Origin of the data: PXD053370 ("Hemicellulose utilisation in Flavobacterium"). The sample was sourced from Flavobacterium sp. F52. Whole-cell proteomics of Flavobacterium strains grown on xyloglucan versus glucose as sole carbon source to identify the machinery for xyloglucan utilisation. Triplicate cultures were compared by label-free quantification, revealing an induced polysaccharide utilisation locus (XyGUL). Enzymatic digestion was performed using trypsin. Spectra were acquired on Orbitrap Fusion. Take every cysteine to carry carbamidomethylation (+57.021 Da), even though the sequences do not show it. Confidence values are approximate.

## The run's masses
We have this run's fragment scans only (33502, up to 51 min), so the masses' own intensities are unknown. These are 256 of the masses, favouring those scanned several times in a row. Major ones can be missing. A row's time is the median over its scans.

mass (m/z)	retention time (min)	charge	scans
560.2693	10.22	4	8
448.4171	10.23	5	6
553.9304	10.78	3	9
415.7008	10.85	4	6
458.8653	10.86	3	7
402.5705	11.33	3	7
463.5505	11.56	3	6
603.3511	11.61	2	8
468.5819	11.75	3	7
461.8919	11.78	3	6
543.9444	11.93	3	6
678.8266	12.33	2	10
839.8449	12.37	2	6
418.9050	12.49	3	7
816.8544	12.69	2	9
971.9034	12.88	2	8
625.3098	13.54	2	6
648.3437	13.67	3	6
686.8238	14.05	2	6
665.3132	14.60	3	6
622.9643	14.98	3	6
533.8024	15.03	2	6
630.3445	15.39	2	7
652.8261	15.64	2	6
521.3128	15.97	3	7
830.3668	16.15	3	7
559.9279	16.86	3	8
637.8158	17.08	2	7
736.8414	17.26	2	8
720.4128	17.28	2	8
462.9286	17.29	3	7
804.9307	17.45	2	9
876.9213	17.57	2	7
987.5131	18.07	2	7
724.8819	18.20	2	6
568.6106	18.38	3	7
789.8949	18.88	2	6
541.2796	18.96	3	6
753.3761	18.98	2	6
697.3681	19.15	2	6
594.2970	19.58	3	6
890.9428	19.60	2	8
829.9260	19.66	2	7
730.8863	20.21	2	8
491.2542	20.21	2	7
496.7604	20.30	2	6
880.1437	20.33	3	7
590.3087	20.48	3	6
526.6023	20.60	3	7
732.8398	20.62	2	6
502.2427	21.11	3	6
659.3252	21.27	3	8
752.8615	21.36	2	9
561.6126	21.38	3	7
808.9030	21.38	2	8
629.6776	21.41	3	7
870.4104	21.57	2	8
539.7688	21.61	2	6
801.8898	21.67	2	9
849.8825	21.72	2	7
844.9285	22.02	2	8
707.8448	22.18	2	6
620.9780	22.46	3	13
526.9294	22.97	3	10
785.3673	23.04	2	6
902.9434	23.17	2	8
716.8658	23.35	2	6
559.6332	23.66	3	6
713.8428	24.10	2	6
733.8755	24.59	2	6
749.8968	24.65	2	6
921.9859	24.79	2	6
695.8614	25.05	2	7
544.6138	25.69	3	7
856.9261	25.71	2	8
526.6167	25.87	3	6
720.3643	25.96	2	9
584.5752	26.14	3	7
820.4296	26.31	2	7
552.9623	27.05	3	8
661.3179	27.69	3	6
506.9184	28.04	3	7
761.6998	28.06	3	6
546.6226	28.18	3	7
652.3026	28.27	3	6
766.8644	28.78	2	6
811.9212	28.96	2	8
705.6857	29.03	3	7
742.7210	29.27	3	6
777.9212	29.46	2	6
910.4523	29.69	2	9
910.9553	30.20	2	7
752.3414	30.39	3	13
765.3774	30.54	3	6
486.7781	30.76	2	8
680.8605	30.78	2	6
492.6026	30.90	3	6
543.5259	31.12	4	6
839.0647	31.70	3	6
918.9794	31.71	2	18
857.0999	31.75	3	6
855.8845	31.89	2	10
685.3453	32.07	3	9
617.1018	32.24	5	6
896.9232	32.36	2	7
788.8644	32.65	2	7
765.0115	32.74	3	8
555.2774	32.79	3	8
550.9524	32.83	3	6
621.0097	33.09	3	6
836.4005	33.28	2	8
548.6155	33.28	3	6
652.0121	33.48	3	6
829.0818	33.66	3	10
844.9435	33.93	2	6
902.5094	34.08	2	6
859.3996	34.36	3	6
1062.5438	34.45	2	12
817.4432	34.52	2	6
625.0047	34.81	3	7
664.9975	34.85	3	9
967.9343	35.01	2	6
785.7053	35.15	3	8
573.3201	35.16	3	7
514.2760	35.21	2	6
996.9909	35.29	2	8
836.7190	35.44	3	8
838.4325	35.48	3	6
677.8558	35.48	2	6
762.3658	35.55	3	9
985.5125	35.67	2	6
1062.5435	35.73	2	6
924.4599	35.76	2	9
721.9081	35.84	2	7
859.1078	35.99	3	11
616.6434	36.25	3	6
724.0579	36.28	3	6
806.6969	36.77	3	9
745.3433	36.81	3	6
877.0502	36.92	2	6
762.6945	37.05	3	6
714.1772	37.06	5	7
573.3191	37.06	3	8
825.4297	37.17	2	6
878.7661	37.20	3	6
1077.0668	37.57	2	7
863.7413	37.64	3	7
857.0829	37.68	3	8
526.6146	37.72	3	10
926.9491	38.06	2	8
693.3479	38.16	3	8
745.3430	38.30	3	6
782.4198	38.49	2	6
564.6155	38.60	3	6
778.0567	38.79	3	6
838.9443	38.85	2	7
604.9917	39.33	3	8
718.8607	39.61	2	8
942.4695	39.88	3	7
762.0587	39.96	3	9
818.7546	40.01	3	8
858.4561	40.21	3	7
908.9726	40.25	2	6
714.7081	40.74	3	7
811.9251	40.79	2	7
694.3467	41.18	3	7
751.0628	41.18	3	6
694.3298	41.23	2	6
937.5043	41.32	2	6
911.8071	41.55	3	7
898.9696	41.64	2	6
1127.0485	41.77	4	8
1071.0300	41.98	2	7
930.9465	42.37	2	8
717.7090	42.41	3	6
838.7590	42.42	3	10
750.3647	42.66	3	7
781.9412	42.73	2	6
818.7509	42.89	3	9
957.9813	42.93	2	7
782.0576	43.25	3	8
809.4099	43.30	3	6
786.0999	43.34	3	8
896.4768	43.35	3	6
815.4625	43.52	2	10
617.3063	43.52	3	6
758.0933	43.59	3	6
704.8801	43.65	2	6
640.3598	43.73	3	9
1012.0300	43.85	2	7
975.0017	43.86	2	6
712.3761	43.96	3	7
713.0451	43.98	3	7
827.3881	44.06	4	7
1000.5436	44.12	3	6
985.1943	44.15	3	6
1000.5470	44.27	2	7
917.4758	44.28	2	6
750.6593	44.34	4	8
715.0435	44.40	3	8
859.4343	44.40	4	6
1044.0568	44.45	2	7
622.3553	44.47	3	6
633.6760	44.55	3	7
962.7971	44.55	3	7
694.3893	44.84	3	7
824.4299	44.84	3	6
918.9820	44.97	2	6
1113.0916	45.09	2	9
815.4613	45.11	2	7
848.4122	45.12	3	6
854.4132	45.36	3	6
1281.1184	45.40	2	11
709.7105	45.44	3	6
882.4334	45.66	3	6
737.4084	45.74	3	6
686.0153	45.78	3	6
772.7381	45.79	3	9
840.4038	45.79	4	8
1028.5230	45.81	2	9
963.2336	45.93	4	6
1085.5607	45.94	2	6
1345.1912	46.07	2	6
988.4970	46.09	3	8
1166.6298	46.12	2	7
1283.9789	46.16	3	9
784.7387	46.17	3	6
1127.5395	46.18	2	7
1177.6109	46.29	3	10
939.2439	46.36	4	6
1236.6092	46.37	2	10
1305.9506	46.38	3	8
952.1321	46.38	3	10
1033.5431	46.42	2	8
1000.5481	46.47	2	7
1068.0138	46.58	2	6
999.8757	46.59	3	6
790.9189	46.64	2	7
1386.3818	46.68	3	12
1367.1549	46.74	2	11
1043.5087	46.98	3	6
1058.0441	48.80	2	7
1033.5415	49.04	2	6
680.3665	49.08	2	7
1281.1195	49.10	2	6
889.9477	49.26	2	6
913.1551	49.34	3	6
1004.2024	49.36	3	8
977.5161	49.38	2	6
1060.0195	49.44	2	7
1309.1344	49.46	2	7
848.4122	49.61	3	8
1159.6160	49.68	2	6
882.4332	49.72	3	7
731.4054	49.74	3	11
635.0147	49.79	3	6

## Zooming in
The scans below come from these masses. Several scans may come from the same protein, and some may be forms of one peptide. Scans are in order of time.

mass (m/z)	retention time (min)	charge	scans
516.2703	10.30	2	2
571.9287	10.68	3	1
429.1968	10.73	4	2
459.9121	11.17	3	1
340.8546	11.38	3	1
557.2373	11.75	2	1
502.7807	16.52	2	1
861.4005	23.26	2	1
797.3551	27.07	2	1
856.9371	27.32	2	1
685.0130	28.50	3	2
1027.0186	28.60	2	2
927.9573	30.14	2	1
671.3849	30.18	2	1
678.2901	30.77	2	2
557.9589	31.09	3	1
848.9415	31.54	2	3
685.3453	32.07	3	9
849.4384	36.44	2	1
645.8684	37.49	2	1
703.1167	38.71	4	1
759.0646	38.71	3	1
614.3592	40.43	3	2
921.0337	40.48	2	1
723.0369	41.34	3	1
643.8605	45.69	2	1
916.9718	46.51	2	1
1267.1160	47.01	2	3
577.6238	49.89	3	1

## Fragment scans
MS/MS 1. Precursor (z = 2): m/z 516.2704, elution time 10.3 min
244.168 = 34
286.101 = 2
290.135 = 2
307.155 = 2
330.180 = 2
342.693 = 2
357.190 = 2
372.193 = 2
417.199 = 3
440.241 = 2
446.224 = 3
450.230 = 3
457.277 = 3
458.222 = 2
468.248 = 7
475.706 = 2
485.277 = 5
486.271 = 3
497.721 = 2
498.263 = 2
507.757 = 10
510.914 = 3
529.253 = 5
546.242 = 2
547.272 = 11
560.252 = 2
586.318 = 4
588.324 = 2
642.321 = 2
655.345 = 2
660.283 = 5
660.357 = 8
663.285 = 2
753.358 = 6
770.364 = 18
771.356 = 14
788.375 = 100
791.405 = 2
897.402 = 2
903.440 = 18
Fragment assignments:
y2	244.168
internal LTSD	417.199
y4	446.224
a4	457.277
internal NELT	458.222
b4-NH3	468.248
b4	485.277
parent-NH3²⁺	507.757
y5	547.272
b5	586.318
b6-H2O	655.345
y6	660.357
b7-H2O	770.364
b7-NH3	771.356
b7	788.375
y8	903.440
Potential peptides:
1) KNELTSDPK, secure, 99%

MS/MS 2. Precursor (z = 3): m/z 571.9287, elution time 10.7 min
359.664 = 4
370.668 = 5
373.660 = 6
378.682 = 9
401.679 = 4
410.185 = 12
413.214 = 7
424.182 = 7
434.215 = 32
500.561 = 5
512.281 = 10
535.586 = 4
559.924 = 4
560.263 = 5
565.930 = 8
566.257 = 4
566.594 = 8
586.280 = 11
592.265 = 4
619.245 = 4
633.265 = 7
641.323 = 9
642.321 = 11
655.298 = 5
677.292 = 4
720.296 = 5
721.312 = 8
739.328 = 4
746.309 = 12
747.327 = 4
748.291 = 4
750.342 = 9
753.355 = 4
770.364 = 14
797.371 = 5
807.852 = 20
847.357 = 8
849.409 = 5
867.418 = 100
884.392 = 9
Fragment assignments:
b6²⁺	373.660
y3	413.214
b7²⁺	424.182
y7²⁺	434.215
y12³⁺	500.561
y4	512.281
parent-H2O³⁺	565.930
parent-NH3³⁺	566.257
parent-NH3³⁺ iso1	566.594
b5	586.280
y5	641.323
y11-H2O²⁺	677.292
internal PEEVHE	721.312
b6	746.309
y12²⁺	750.342
y6	770.364
y13²⁺	807.852
b7	847.357
y7-H2O	849.409
y7	867.418
Potential peptides:
1) VDKENCTPEEVHEK, secure, 99%
From: Large ribosomal subunit assembly factor BipA (bipA, A0A444W4A9, Flavobacterium anhuiense)

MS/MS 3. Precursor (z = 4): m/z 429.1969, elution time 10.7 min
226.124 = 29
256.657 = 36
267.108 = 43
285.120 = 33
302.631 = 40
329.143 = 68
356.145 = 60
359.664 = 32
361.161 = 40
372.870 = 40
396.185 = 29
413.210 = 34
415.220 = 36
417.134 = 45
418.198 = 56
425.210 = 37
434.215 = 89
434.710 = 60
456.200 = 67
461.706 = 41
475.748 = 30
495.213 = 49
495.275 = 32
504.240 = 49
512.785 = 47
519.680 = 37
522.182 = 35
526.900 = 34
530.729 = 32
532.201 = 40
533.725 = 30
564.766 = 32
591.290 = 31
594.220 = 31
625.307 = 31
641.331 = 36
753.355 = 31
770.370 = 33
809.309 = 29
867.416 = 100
Same neutral mass as scan 2, in a different charge state and at about the same time. Recurring here: that scan's y3, y5, y6, y7 and y7²⁺.
Fragment assignments:
internal PEE	356.145
y3-NH3	396.185
y3	413.210
y7-H2O²⁺	425.210
y7²⁺	434.215
y5	641.331
y6-NH3	753.355
y6	770.370
y7	867.416
Potential peptides:
1) VDKENCTPEEVHEK, probable, 90%
From: Large ribosomal subunit assembly factor BipA (bipA, A0A444W4A9, Flavobacterium anhuiense)

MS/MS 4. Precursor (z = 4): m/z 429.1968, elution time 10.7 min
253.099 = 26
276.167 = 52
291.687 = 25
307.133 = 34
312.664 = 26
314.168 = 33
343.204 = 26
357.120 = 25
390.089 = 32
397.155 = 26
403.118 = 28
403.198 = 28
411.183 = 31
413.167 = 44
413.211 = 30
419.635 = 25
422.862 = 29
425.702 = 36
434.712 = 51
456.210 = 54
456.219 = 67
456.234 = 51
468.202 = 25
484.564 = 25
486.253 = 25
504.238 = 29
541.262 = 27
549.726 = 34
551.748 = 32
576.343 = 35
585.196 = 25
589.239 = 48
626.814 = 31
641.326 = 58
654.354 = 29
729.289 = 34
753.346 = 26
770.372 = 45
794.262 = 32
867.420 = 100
Same precursor as scan 3 and at about the same time. Shared peaks include scan 3's y3, y5, y6 and y7.
Fragment assignments:
b3	343.204
y3	413.211
y7-NH3²⁺	425.702
y5	641.326
b6-NH3	729.289
y6-NH3	753.346
y6	770.372
y7	867.420
Potential peptides:
1) VDKENCTPEEVHEK, probable, 90%
From: Large ribosomal subunit assembly factor BipA (bipA, A0A444W4A9, Flavobacterium anhuiense)

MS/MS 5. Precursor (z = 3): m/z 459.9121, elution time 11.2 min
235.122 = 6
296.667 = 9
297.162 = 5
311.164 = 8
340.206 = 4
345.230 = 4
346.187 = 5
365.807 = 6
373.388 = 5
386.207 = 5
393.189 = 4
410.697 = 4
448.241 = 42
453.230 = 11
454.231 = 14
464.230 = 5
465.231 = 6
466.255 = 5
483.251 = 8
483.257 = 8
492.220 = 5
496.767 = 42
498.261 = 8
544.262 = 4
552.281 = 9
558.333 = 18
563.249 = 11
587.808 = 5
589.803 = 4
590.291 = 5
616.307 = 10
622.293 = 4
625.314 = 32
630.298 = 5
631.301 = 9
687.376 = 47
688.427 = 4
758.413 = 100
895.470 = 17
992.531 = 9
Fragment assignments:
y3	345.230
b4	386.207
b8²⁺	410.697
y8²⁺	448.241
parent-NH3³⁺	454.231
b5	483.257
y9²⁺	496.767
b11-NH3²⁺	544.262
y10-H2O²⁺	552.281
y5	558.333
y11²⁺	589.803
y12-H2O²⁺	616.307
y12²⁺	625.314
y6	687.376
y7	758.413
y8	895.470
y9	992.531
Potential peptides:
1) KAGEPHAEVNAVR, secure, 99%

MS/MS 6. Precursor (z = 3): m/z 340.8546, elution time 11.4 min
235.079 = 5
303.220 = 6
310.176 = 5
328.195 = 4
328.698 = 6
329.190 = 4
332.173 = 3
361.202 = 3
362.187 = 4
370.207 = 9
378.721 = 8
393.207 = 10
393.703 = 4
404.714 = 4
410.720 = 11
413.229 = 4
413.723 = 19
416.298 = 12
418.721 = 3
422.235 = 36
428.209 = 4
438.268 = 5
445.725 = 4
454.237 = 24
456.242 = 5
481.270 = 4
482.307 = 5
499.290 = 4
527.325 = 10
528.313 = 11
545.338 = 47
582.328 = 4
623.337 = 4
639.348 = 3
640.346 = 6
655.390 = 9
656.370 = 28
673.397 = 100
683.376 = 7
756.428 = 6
Fragment assignments:
y5-H2O²⁺	328.195
y6-CH4SO²⁺	378.721
y6²⁺	410.720
y3	416.298
y7-CH4SO²⁺	422.235
y7-NH3²⁺	445.725
y7²⁺	454.237
internal QEIK	499.290
y4-H2O	527.325
y4-NH3	528.313
y4	545.338
y5-H2O	655.390
y5-NH3	656.370
y5	673.397
Potential peptides:
1) LSM(ox)QEIKR, secure, 99%

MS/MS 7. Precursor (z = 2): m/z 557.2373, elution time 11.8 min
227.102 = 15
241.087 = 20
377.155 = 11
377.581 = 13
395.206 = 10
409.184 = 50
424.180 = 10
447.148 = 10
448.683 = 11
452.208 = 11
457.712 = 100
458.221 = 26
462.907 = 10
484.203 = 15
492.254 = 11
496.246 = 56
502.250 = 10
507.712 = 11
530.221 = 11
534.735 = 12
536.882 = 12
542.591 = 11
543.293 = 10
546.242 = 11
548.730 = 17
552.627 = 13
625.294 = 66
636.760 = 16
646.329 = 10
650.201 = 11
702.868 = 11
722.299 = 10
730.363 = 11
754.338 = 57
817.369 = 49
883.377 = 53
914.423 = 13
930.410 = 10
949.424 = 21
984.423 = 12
Fragment assignments:
y3	395.206
y8-NH3²⁺	484.203
y4	496.246
parent-NH3²⁺	548.730
y5	625.294
y6	754.338
y7	883.377
y8	984.423
Potential peptides:
1) ETEEETGYR, secure, 99%
From: GDP-mannose pyrophosphatase (SAMN02927916_1690, A0ABY0LKP8, Flavobacterium anhuiense)

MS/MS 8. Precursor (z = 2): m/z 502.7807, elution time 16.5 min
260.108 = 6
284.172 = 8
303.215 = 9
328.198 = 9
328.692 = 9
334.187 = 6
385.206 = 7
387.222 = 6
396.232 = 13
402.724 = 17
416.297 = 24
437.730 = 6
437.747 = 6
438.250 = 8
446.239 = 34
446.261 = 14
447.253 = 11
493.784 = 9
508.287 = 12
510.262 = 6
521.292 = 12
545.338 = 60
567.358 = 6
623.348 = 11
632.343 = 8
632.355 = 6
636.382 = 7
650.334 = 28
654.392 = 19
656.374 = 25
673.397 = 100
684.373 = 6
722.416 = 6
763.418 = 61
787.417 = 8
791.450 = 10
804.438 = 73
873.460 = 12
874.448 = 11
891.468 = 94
Relative to scan 6, this peptide measures about 16.00 Da lighter. Shared peaks include scan 6's y3, y4 and y5. Moved by the same mass, divided by the ion's charge: that scan's y6²⁺ to 402.724, y7²⁺ to 446.239.
Fragment assignments:
internal MQ	260.108
y2	303.215
y5-H2O²⁺	328.198
y5-NH3²⁺	328.692
y6²⁺	402.724
y3	416.297
y7-NH3²⁺	437.730
y7²⁺	446.239
y4	545.338
y5-NH3	656.374
y5	673.397
y6-NH3	787.417
y6	804.438
y7-H2O	873.460
y7-NH3	874.448
y7	891.468
Potential peptides:
1) LSMQEIKR, secure, 99%

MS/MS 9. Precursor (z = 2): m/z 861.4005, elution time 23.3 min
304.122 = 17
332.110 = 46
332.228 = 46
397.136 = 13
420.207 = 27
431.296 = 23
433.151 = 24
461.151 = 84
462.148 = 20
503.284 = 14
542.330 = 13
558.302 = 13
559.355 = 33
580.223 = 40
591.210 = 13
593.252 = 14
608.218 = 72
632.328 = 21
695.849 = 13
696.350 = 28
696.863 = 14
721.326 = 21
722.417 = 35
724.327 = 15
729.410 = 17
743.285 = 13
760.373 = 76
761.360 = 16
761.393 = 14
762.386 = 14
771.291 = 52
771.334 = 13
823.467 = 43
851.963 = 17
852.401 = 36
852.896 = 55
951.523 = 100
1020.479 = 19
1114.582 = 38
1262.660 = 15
Fragment assignments:
b3	332.110
y3	332.228
y4	431.296
b4	461.151
y5-NH3	542.330
y5	559.355
a5	580.223
b5	608.218
y11²⁺	695.849
y6	722.417
y12²⁺	760.373
y7	823.467
parent-H2O²⁺	852.401
parent-NH3²⁺	852.896
y8	951.523
y9	1114.582
Potential peptides:
1) SDEEFYQTYQVGKK, secure, 99%
From: TM2 domain-containing membrane protein YozV (SAMN02927916_1048, A0ABY0LCJ1, Flavobacterium anhuiense)

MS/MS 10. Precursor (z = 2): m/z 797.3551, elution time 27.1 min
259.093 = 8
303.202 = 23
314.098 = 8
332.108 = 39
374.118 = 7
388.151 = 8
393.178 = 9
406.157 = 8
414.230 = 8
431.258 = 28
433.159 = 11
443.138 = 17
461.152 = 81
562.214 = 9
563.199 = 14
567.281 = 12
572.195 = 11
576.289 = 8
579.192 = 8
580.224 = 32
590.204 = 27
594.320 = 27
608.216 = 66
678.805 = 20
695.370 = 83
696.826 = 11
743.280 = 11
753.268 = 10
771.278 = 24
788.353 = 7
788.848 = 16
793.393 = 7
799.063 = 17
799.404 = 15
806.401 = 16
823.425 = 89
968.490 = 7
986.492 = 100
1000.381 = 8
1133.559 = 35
Compared with scan 9, the neutral mass is about 128.09 Da lighter. The peaks in common include scan 9's b3, b4 and b5. Moved by the same mass: that scan's y4 to 303.202 (y3 here), y5 to 431.258 (y4 here), y6 to 594.320 (y5 here), y7 to 695.370 (y6 here), y8 to 823.425 (y7 here).
Fragment assignments:
internal EE	259.093
y3	303.202
b3-H2O	314.098
b3	332.108
internal DEE	374.118
internal EEF-H2O	388.151
internal EEF	406.157
y4-NH3	414.230
y4	431.258
b4-H2O	443.138
b4	461.152
y9²⁺	567.281
a5	580.224
b5-H2O	590.204
y5	594.320
b5	608.216
y6	695.370
a6	743.280
b6-H2O	753.268
b6	771.278
parent-H2O²⁺	788.353
parent-NH3²⁺	788.848
y7-NH3	806.401
y7	823.425
y8-H2O	968.490
y8	986.492
b8	1000.381
y9	1133.559
Potential peptides:
1) SDEEFYQTYQVGK, secure, 99%
From: TM2 domain-containing membrane protein YozV (SAMN02927916_1048, A0ABY0LCJ1, Flavobacterium anhuiense)

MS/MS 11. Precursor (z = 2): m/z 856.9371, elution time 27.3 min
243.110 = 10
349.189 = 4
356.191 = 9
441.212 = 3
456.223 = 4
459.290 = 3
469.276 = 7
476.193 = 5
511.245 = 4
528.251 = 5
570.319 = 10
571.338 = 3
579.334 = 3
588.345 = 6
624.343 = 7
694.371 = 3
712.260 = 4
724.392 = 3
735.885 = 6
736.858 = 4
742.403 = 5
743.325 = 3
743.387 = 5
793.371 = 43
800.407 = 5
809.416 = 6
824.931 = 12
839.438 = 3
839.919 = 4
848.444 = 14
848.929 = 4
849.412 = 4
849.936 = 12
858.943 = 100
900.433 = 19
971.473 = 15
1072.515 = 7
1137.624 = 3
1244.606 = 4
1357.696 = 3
Fragment assignments:
b2	243.110
b3	356.191
b4	469.276
y10-NH3²⁺	528.251
b5	570.319
y5-CH4SO	579.334
b6-NH3	624.343
b7-H2O	724.392
y14²⁺	735.885
b7	742.403
parent-NH3²⁺	848.444
y8	900.433
y9	971.473
y10	1072.515
y12	1244.606
y13	1357.696
Potential peptides:
1) NQLLTATAGEAIM(ox)AHR, probable, 90%
From: Large ribosomal subunit assembly factor BipA (bipA, A0A444W4A9, Flavobacterium anhuiense)

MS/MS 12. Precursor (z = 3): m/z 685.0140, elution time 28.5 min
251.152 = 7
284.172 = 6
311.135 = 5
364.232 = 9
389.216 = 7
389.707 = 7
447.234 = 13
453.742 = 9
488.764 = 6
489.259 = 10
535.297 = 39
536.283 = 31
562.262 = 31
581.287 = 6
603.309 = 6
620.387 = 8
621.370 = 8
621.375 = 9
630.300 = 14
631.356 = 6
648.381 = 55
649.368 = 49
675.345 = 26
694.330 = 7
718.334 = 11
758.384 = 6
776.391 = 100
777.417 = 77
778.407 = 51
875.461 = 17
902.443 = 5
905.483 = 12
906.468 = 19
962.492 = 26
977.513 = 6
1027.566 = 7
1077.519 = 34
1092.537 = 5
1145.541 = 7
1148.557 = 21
Fragment assignments:
b2	251.152
y2	284.172
b3	364.232
b7²⁺	389.216
y3	447.234
b9²⁺	488.764
b5	535.297
y4	562.262
a6	620.387
y11-NH3²⁺	630.300
b6-NH3	631.356
b6	648.381
y5	675.345
y12-H2O²⁺	694.330
y6-H2O	758.384
y6	776.391
b7	777.417
y7	875.461
b8	905.483
y8	962.492
y9	1077.519
y10	1148.557
Potential peptides:
1) HLLNGIEQADSVTIDYHK, secure, 99%

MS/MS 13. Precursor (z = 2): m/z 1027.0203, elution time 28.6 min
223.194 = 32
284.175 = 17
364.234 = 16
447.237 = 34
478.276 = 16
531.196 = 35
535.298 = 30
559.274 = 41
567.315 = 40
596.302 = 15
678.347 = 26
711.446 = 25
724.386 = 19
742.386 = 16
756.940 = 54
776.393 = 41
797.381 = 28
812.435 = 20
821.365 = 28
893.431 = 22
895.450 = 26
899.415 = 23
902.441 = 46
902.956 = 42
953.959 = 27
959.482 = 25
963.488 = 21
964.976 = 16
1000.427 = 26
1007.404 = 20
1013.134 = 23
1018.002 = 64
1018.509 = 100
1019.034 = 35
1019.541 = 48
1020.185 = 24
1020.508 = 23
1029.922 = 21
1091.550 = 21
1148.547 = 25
The same neutral mass as scan 12, at another charge and at about the same time. Recurring here: scan 12's b3, b5, y2, y3, y6 and y10.
Fragment assignments:
y2	284.175
b3	364.234
y3	447.237
b4	478.276
b5	535.298
y6	776.393
y16-NH3²⁺	893.431
b17²⁺	953.959
b9-NH3	959.482
parent-H2O²⁺	1018.002
parent-NH3²⁺	1018.509
b10	1091.550
y10	1148.547
Potential peptides:
1) HLLNGIEQADSVTIDYHK, secure, 99%

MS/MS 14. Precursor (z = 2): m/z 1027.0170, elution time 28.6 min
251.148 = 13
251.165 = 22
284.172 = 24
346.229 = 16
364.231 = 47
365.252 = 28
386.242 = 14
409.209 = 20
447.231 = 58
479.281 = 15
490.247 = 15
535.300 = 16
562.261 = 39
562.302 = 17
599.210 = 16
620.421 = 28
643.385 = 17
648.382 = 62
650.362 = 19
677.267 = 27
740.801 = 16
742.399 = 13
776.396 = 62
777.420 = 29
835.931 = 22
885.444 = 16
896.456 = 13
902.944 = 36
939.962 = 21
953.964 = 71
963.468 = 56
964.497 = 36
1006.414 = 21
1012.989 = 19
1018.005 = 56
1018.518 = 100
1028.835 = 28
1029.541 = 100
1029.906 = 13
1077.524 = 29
Same neutral mass as scan 12, at another charge and at about the same time. Shared peaks include scan 12's b5, b6, b7, y2, y3, y4, y6 and y9.
Fragment assignments:
b2	251.148
y2	284.172
b3-H2O	346.229
b3	364.231
y3	447.231
b5	535.300
y4	562.261
b6	648.382
y6	776.396
b7	777.420
b16²⁺	885.444
b17²⁺	953.964
parent-H2O²⁺	1018.005
parent-NH3²⁺	1018.518
y9	1077.524
Potential peptides:
1) HLLNGIEQADSVTIDYHK, secure, 99%

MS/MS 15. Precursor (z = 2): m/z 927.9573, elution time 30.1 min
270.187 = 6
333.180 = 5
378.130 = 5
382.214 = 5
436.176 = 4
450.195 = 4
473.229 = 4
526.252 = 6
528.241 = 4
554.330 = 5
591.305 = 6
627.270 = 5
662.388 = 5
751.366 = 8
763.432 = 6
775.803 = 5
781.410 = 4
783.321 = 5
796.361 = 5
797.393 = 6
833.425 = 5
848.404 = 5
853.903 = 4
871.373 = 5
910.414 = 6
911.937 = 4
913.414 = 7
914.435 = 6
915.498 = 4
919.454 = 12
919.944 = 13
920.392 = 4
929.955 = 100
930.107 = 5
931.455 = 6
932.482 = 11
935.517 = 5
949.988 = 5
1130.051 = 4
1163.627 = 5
Fragment assignments:
y6	662.388
y7	763.432
y14-H2O²⁺	797.393
b7	848.404
parent-NH3²⁺	919.454
Potential peptides:
1) KDINTEFDETPYALAK, uncertain, 60%

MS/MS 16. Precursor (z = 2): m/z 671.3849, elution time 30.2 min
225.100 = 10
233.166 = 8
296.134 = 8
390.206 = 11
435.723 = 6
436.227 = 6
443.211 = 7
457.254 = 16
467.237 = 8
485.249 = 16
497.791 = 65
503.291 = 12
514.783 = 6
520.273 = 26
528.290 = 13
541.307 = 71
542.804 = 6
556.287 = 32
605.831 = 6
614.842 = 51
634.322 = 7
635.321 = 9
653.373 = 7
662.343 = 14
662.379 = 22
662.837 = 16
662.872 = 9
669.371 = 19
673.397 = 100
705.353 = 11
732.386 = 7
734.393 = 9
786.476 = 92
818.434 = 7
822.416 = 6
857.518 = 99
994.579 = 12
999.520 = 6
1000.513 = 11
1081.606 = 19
Fragment assignments:
a2	233.166
internal SHA	296.134
y3	390.206
a4	457.254
b4-H2O	467.237
b4	485.249
y9²⁺	497.791
y4	503.291
a5	528.290
y10²⁺	541.307
b5	556.287
y11-H2O²⁺	605.831
y11²⁺	614.842
parent-H2O²⁺	662.379
parent-NH3²⁺	662.872
b6	669.371
y6	673.397
y7	786.476
y8	857.518
y9	994.579
y10	1081.606
Potential peptides:
1) IFSHALGLINTR, secure, 99%

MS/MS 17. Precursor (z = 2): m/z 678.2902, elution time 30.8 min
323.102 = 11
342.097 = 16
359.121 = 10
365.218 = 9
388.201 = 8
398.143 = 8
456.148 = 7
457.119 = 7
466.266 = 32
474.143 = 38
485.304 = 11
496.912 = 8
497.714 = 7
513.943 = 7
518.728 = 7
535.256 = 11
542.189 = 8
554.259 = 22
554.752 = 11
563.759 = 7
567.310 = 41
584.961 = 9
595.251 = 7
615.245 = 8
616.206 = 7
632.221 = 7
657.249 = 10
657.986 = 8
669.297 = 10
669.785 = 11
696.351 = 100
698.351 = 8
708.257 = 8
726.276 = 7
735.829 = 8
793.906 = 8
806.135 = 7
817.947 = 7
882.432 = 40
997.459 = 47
Fragment assignments:
b3-NH3	342.097
b3	359.121
y3	365.218
b4-NH3	457.119
y4	466.266
b4	474.143
y9-H2O²⁺	554.259
y9-NH3²⁺	554.752
y5	567.310
parent-H2O²⁺	669.297
parent-NH3²⁺	669.785
y6	696.351
y7	882.432
y8	997.459
Potential peptides:
1) DDQDWETTFAK, secure, 99%

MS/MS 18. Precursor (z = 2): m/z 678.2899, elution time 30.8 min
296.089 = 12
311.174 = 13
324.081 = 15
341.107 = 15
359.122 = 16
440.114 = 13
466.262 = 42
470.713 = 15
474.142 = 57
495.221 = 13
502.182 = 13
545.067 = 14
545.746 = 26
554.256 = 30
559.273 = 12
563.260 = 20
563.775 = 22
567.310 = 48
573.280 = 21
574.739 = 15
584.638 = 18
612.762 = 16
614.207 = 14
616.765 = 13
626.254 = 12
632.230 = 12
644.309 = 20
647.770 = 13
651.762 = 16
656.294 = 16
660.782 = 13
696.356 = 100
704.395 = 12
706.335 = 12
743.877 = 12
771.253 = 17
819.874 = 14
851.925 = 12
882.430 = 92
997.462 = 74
Same precursor as scan 17 and at about the same time. The peaks in common include scan 17's b3, b4, y4, y5, y6, y7 and y8.
Fragment assignments:
b3-H2O	341.107
b3	359.122
y4	466.262
b4	474.142
y9-H2O²⁺	554.256
y9²⁺	563.260
y5	567.310
y6	696.356
b6-H2O	771.253
y7	882.430
y8	997.462
Potential peptides:
1) DDQDWETTFAK, secure, 99%

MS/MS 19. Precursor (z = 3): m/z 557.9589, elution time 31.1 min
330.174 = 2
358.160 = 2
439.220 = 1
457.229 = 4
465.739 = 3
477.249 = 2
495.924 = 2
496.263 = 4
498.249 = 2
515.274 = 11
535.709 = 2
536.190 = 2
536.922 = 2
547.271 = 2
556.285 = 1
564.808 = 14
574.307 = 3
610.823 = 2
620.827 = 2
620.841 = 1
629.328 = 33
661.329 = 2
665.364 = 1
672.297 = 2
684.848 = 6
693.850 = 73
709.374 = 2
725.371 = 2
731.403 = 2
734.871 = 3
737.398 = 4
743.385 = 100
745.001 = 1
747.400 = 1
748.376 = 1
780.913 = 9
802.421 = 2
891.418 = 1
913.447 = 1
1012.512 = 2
Fragment assignments:
internal VEE	358.160
y7-NH3²⁺	457.229
y7²⁺	465.739
y12³⁺	495.924
y8²⁺	515.274
y9²⁺	564.808
y4	574.307
y10²⁺	629.328
y11-H2O²⁺	684.848
y11²⁺	693.850
y12-NH3²⁺	734.871
y12²⁺	743.385
y6	802.421
y7-NH3	913.447
y8-NH3	1012.512
Potential peptides:
1) SVVEEVVQLDENRR, secure, 99%
From: Serine--tRNA ligase (NU08_2980, A0A444VWW8, Flavobacterium anhuiense)

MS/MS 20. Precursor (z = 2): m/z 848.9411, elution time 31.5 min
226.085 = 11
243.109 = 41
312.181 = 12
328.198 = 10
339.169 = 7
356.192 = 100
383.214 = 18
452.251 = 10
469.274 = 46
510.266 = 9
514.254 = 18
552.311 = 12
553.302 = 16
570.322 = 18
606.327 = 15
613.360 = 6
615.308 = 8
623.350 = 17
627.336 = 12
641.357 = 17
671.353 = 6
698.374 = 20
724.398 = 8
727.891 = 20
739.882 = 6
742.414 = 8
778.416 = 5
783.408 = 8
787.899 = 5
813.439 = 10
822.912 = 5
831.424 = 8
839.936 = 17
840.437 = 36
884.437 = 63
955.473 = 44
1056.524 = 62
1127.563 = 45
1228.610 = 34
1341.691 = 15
Compared with scan 11, the neutral mass is about 15.99 Da lighter. Recurring here: that scan's b2, b3, b4, b5 and b7. Moved by the same mass: that scan's y8 to 884.437, y9 to 955.473, y10 to 1056.524, y12 to 1228.610, y13 to 1341.691.
Fragment assignments:
b2-NH3	226.085
b2	243.109
y2	312.181
a3	328.198
b3-NH3	339.169
b3	356.192
y3	383.214
b4-NH3	452.251
b4	469.274
y4	514.254
b5-H2O	552.311
b5-NH3	553.302
b5	570.322
b6-H2O	623.350
y5	627.336
b6	641.357
y13²⁺	671.353
y6	698.374
b7-H2O	724.398
y14²⁺	727.891
b7	742.414
y15-NH3²⁺	783.408
b8	813.439
parent-H2O²⁺	839.936
parent-NH3²⁺	840.437
y8	884.437
y9	955.473
y10	1056.524
y11	1127.563
y12	1228.610
y13	1341.691
Potential peptides:
1) NQLLTATAGEAIMAHR, secure, 99%
From: Large ribosomal subunit assembly factor BipA (bipA, A0A444W4A9, Flavobacterium anhuiense)

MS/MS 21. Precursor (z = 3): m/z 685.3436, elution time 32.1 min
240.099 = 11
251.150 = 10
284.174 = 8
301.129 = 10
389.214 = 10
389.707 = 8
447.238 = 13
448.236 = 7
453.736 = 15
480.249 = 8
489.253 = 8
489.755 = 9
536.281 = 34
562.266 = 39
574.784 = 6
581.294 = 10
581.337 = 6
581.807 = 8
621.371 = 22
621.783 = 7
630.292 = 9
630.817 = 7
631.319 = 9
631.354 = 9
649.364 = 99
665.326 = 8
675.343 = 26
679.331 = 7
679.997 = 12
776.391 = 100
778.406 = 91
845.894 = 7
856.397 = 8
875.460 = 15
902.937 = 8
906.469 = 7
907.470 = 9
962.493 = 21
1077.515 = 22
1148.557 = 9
Against scan 13, this peptide measures about 0.98 Da heavier. Recurring here: that scan's y2, y3, y6 and y10. Moved by the same mass: that scan's b5 to 536.281.
Fragment assignments:
b2	251.150
y2	284.174
internal YH	301.129
b7²⁺	389.707
y3	447.238
b8²⁺	453.736
b9-H2O²⁺	480.249
b9²⁺	489.253
b5	536.281
y4	562.266
y10²⁺	574.784
a6	621.371
y11-NH3²⁺	630.292
b12-H2O²⁺	630.817
b12-H2O²⁺ iso1	631.319
b6-H2O	631.354
b6	649.364
y5	675.343
parent-H2O³⁺	679.331
y6	776.391
b7	778.406
y15²⁺	845.894
y7	875.460
b8	906.469
y8	962.493
y9	1077.515
y10	1148.557
Potential peptides:
1) HLLN(deam)GIEQADSVTIDYHK, probable, 95%

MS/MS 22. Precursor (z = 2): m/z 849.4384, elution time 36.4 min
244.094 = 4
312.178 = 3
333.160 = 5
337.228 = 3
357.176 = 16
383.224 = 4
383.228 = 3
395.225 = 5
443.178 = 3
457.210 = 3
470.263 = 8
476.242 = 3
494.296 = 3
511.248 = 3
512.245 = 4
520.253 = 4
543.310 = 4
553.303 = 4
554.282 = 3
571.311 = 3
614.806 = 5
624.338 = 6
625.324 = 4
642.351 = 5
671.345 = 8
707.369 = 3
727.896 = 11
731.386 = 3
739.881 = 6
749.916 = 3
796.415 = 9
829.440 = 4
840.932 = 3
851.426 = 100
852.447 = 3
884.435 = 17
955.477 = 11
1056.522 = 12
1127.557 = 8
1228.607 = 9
Relative to scan 20, the neutral mass is about 0.99 Da heavier. The peaks in common include scan 20's y2, y8, y9, y10, y11, y12, y13²⁺ and y14²⁺. Moved by the same mass: scan 20's b4 to 470.263, b5 to 571.311, b6 to 642.351.
Fragment assignments:
b2	244.094
y2	312.178
b3	357.176
b4	470.263
y10-NH3²⁺	520.253
a5	543.310
b5-H2O	553.303
b5-NH3	554.282
b5	571.311
y12²⁺	614.806
b6-H2O	624.338
b6-NH3	625.324
b6	642.351
y13²⁺	671.345
y14²⁺	727.896
b8-H2O	796.415
parent-NH3²⁺	840.932
y8	884.435
y9	955.477
y10	1056.522
y11	1127.557
y12	1228.607
Potential peptides:
1) N(deam)QLLTATAGEAIMAHR, uncertain, 55%
2) NQ(deam)LLTATAGEAIMAHR, uncertain, 40%
From: Large ribosomal subunit assembly factor BipA (bipA, A0A444W4A9, Flavobacterium anhuiense)

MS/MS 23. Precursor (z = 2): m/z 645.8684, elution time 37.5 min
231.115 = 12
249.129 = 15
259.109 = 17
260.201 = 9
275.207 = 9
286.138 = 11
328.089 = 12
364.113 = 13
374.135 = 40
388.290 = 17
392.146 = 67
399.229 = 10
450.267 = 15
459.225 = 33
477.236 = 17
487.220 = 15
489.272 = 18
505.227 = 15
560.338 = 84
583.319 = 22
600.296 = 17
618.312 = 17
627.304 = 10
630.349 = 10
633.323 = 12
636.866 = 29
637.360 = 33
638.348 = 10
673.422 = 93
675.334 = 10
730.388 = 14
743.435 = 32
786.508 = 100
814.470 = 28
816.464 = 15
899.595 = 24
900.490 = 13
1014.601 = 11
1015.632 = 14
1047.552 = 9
Fragment assignments:
b2-H2O	259.109
y2	275.207
internal IGD	286.138
b3-H2O	374.135
y3	388.290
b3	392.146
a4	477.236
b4-H2O	487.220
internal FDIL	489.272
b4	505.227
y5	560.338
b5-H2O	600.296
b5	618.312
parent-H2O²⁺	636.866
parent-NH3²⁺	637.360
y6	673.422
y7	786.508
y8	899.595
Potential peptides:
1) EFDILIGDIKK, secure, 99%

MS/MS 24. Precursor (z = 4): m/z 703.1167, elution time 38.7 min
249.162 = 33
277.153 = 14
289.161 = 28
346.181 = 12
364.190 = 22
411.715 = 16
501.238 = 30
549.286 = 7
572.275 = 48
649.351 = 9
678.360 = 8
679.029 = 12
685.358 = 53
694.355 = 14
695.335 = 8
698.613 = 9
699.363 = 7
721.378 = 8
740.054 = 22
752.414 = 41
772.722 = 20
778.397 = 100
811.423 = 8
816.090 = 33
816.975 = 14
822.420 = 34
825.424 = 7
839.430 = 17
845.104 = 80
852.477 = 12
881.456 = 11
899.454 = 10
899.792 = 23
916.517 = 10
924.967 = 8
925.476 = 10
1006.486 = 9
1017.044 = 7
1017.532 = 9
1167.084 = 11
Fragment assignments:
a2	249.162
b2	277.153
y2	289.161
y7²⁺	411.715
y4	501.238
y5	572.275
y18³⁺	649.351
y19³⁺	678.360
y6	685.358
parent-H2O⁴⁺	698.613
y21³⁺	740.054
y14²⁺	752.414
y22³⁺	778.397
y23³⁺	816.090
y7	822.420
y24³⁺	845.104
y25³⁺	899.454
y25³⁺ iso1	899.792
y19²⁺	1017.044
y22²⁺	1167.084
Potential peptides:
1) LYSIN(deam)GQSDQAKPSVLTALHLAPDNR, favoured, 70%

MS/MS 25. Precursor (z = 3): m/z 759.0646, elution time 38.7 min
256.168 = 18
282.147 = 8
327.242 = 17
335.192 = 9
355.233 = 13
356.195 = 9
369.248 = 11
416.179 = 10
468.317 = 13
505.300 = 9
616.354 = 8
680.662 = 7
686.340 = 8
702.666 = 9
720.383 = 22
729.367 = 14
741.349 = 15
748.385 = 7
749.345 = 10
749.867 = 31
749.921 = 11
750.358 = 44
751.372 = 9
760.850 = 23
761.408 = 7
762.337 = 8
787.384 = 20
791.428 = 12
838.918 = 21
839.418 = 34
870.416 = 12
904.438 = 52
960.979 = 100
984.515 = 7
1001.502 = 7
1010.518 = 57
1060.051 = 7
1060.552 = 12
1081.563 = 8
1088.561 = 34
Fragment assignments:
b3	256.168
y3	335.192
b4	355.233
internal GVVL	369.248
b5	468.317
y5	505.300
b13²⁺	686.340
y7	720.383
y8	791.428
y16²⁺	838.918
y16²⁺ iso1	839.418
y17²⁺	904.438
y18²⁺	960.979
y19-H2O²⁺	1001.502
y19²⁺	1010.518
y20²⁺	1060.051
y20²⁺ iso1	1060.552
y21²⁺	1088.561
Potential peptides:
1) VGVVLMEDGLKDDLASQGISTK, secure, 99%

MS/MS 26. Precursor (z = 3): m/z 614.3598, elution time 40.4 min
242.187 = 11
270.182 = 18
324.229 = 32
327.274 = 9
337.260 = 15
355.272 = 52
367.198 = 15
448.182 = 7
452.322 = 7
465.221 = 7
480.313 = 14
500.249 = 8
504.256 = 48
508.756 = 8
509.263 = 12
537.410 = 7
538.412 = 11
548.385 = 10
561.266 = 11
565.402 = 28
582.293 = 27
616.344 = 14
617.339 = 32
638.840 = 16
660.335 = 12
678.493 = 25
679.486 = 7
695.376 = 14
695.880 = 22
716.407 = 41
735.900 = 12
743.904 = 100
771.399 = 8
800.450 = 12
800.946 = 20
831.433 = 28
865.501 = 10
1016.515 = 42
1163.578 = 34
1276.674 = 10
Fragment assignments:
b2	242.187
internal IPL	324.229
a3	327.274
b3-H2O	337.260
b3	355.272
y3	367.198
internal FGQD	448.182
b4	452.322
y9-NH3²⁺	500.249
y4	504.256
y9²⁺	508.756
a5	537.410
b5-NH3	548.385
b5	565.402
y10²⁺	582.293
y5	617.339
y11²⁺	638.840
b6	678.493
y12²⁺	695.376
y12²⁺ iso1	695.880
y6	716.407
y13²⁺	743.904
y14²⁺	800.450
y14²⁺ iso1	800.946
y7	831.433
y9	1016.515
y10	1163.578
y11	1276.674
Potential peptides:
1) LKIPLLFGQDVIHGYK, probable, 85%
2) IKIPLLFGQDVIHGYK, outside chance, 15%
From: beta-glucosidase (SAMN02927916_0353, A0ABY0L7A7, Flavobacterium anhuiense)

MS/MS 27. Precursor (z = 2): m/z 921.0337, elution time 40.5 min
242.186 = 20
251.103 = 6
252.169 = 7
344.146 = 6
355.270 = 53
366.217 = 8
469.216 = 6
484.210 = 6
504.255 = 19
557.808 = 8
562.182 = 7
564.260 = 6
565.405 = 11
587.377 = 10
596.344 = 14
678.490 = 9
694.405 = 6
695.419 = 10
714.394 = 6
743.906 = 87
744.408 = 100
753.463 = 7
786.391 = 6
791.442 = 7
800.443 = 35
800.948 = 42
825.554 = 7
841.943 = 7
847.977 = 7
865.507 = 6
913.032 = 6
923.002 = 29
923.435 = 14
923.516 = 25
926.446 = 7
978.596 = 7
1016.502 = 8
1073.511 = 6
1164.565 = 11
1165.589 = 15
Same neutral mass as scan 26, at another charge and at about the same time. Recurring here: scan 26's b2, b3, b5, b6, y4, y9, y13²⁺ and y14²⁺.
Fragment assignments:
b2	242.186
b3	355.270
y4	504.255
b5	565.405
b6	678.490
y13²⁺	743.906
y13²⁺ iso1	744.408
y14-H2O²⁺	791.442
y14²⁺	800.443
y14²⁺ iso1	800.948
b7	825.554
b15²⁺	847.977
y9	1016.502
Potential peptides:
1) LKIPLLFGQDVIHGYK, favoured, 75%
2) IKIPLLFGQDVIHGYK, outside chance, 10%
From: beta-glucosidase (SAMN02927916_0353, A0ABY0L7A7, Flavobacterium anhuiense)

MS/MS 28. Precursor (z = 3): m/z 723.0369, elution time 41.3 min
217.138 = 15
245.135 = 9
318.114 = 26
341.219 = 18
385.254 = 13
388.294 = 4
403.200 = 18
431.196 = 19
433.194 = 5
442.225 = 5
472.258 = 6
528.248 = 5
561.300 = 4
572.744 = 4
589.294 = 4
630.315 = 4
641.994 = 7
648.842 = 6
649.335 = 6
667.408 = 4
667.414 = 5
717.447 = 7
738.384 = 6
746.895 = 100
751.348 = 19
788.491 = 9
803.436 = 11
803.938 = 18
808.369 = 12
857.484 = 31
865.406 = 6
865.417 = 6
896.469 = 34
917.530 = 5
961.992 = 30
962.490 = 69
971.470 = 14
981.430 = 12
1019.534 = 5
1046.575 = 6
Fragment assignments:
a2	217.138
b2	245.135
internal MGE	318.114
y3	388.294
internal IMGE	431.196
b4	433.194
y11²⁺	648.842
y6	717.447
y13-NH3²⁺	738.384
y13²⁺	746.895
y7	788.491
y14²⁺	803.436
y14²⁺ iso1	803.938
y16²⁺	896.469
y8	917.530
y17²⁺	961.992
y17²⁺ iso1	962.490
y9	1046.575
Potential peptides:
1) MIMGEIPVSYEEASELLKK, secure, 99%

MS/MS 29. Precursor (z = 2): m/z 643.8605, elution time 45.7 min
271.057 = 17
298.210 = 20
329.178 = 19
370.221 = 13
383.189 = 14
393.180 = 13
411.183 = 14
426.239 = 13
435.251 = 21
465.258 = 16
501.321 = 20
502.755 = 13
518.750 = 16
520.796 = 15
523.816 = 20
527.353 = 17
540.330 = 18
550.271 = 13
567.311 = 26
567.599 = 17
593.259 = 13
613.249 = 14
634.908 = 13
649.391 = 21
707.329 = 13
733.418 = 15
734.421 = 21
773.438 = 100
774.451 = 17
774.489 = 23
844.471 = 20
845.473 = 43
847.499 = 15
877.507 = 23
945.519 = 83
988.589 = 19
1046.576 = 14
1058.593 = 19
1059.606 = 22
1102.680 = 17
Fragment assignments:
y10-H2O²⁺	520.796
y7	773.438
y8	844.471
y9	945.519
y10	1058.593
y10 iso1	1059.606
Potential peptides:
1) DIITAIDAIVDK, probable, 90%
From: DNA mismatch repair protein MutS domain-containing protein (NU08_2183, A0A444VYD3, Flavobacterium anhuiense)

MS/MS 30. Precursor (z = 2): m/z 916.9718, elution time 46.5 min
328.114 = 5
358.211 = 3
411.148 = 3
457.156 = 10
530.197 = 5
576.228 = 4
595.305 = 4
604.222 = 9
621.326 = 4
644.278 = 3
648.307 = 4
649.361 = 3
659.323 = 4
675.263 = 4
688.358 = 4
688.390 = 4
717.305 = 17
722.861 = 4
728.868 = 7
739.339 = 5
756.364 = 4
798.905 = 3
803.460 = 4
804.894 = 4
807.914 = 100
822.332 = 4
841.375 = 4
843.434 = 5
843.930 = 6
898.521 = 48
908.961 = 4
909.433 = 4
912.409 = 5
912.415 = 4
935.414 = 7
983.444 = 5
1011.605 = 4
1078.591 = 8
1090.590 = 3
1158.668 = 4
Fragment assignments:
internal PDD	328.114
internal FLP	358.211
internal PDDE	457.156
internal PDDEF	604.222
b6	675.263
y6	688.390
internal PDDEFL	717.305
y14-H2O²⁺	798.905
y14²⁺	807.914
b7	822.332
y15²⁺	843.434
y15²⁺ iso1	843.930
y8	898.521
b8	935.414
y9	1011.605
y10	1158.668
Potential peptides:
1) FAPDDEFLPLLEDALK, probable, 90%

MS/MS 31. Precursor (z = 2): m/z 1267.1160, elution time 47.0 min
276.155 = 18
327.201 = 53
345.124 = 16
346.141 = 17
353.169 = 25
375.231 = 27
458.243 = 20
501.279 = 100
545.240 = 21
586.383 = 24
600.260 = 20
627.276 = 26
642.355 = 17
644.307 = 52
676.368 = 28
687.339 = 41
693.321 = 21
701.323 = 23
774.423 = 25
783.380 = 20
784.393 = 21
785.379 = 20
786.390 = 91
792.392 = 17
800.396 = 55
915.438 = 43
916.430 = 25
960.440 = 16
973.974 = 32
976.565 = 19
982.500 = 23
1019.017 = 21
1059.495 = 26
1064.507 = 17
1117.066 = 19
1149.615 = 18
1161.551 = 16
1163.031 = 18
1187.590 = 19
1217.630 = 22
Fragment assignments:
b3	327.201
b4	458.243
y4	501.279
b6-NH3	627.276
b6	644.307
b7	701.323
b8-NH3	783.380
y7	786.390
b8	800.396
y8	915.438
b9	960.440
Potential peptides:
1) VLNMADGVCLLVDAFEGPMPQTR, probable, 90%
From: Large ribosomal subunit assembly factor BipA (bipA, A0A444W4A9, Flavobacterium anhuiense)

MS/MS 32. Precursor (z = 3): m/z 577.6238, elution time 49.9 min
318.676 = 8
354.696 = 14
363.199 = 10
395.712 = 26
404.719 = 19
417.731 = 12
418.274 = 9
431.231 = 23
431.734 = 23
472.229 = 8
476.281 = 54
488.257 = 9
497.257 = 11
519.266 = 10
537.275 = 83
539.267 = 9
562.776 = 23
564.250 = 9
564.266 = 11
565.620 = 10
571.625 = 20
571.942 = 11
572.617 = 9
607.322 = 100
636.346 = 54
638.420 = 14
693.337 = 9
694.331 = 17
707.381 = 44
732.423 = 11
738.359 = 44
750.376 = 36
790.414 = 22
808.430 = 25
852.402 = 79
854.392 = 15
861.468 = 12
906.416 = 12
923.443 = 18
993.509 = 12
Fragment assignments:
b7²⁺	318.676
y3	363.199
b9-H2O²⁺	395.712
b9²⁺	404.719
b10-H2O²⁺	431.231
b10-H2O²⁺ iso1	431.734
y4	476.281
b11-H2O²⁺	488.257
b11²⁺	497.257
b6-H2O	519.266
b6	537.275
y10-H2O²⁺	539.267
b12²⁺	562.776
parent-H2O³⁺	571.625
y5	607.322
b7	636.346
b8	707.381
y6	738.359
b9-H2O	790.414
b9	808.430
y7	852.402
y8-NH3	906.416
y8	923.443
b11	993.509
Potential peptides:
1) AHGASLVATANMMLTSR, secure, 99%

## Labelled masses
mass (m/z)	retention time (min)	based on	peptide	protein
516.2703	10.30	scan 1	KNELTSDPK	-
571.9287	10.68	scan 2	VDKENCTPEEVHEK	bipA
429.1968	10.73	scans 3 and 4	VDKENCTPEEVHEK	bipA
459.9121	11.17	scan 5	KAGEPHAEVNAVR	-
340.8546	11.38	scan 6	LSM(ox)QEIKR	-
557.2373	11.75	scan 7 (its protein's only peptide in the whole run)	ETEEETGYR	GDP-mannose pyrophosphatase (A0ABY0LKP8) (rests on one peptide)
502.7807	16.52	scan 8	LSMQEIKR	-
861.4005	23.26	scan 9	SDEEFYQTYQVGKK	TM2 domain-containing membrane protein YozV (A0ABY0LCJ1)
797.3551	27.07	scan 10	SDEEFYQTYQVGK	TM2 domain-containing membrane protein YozV (A0ABY0LCJ1)
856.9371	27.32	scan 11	NQLLTATAGEAIM(ox)AHR	bipA
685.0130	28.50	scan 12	HLLNGIEQADSVTIDYHK	-
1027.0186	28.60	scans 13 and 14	HLLNGIEQADSVTIDYHK	-
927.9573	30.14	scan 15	KDINTEFDETPYALAK (uncertain)	-
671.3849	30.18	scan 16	IFSHALGLINTR	-
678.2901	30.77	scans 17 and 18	DDQDWETTFAK	-
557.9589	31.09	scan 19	SVVEEVVQLDENRR	Serine--tRNA ligase (A0A444VWW8)
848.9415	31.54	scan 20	NQLLTATAGEAIMAHR	bipA
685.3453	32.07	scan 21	HLLN(deam)GIEQADSVTIDYHK	-
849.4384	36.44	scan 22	N(deam)QLLTATAGEAIMAHR (site uncertain)	bipA
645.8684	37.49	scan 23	EFDILIGDIKK	-
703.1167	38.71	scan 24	LYSIN(deam)GQSDQAKPSVLTALHLAPDNR (uncertain)	-
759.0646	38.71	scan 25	VGVVLMEDGLKDDLASQGISTK	-
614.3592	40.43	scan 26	LKIPLLFGQDVIHGYK	beta-glucosidase (A0ABY0L7A7)
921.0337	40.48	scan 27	LKIPLLFGQDVIHGYK (I or L uncertain)	beta-glucosidase (A0ABY0L7A7)
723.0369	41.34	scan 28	MIMGEIPVSYEEASELLKK	-
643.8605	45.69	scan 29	DIITAIDAIVDK	DNA mismatch repair protein MutS domain-containing protein (A0A444VYD3)
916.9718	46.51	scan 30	FAPDDEFLPLLEDALK	-
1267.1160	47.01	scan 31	VLNMADGVCLLVDAFEGPMPQTR	bipA
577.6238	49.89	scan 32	AHGASLVATANMMLTSR	-

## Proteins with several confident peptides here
- Scans 2, 3, 4, 11, 20, 22 and 31: 3 peptides of Large ribosomal subunit assembly factor BipA (bipA, A0A444W4A9, Flavobacterium anhuiense). These scans cover residues 87-109, 129-142 and 450-465 of its 598 residues.
- Scans 9 and 10: 2 peptides of TM2 domain-containing membrane protein YozV (SAMN02927916_1048, A0ABY0LCJ1, Flavobacterium anhuiense). These scans cover residues 76-89 of its 92 residues.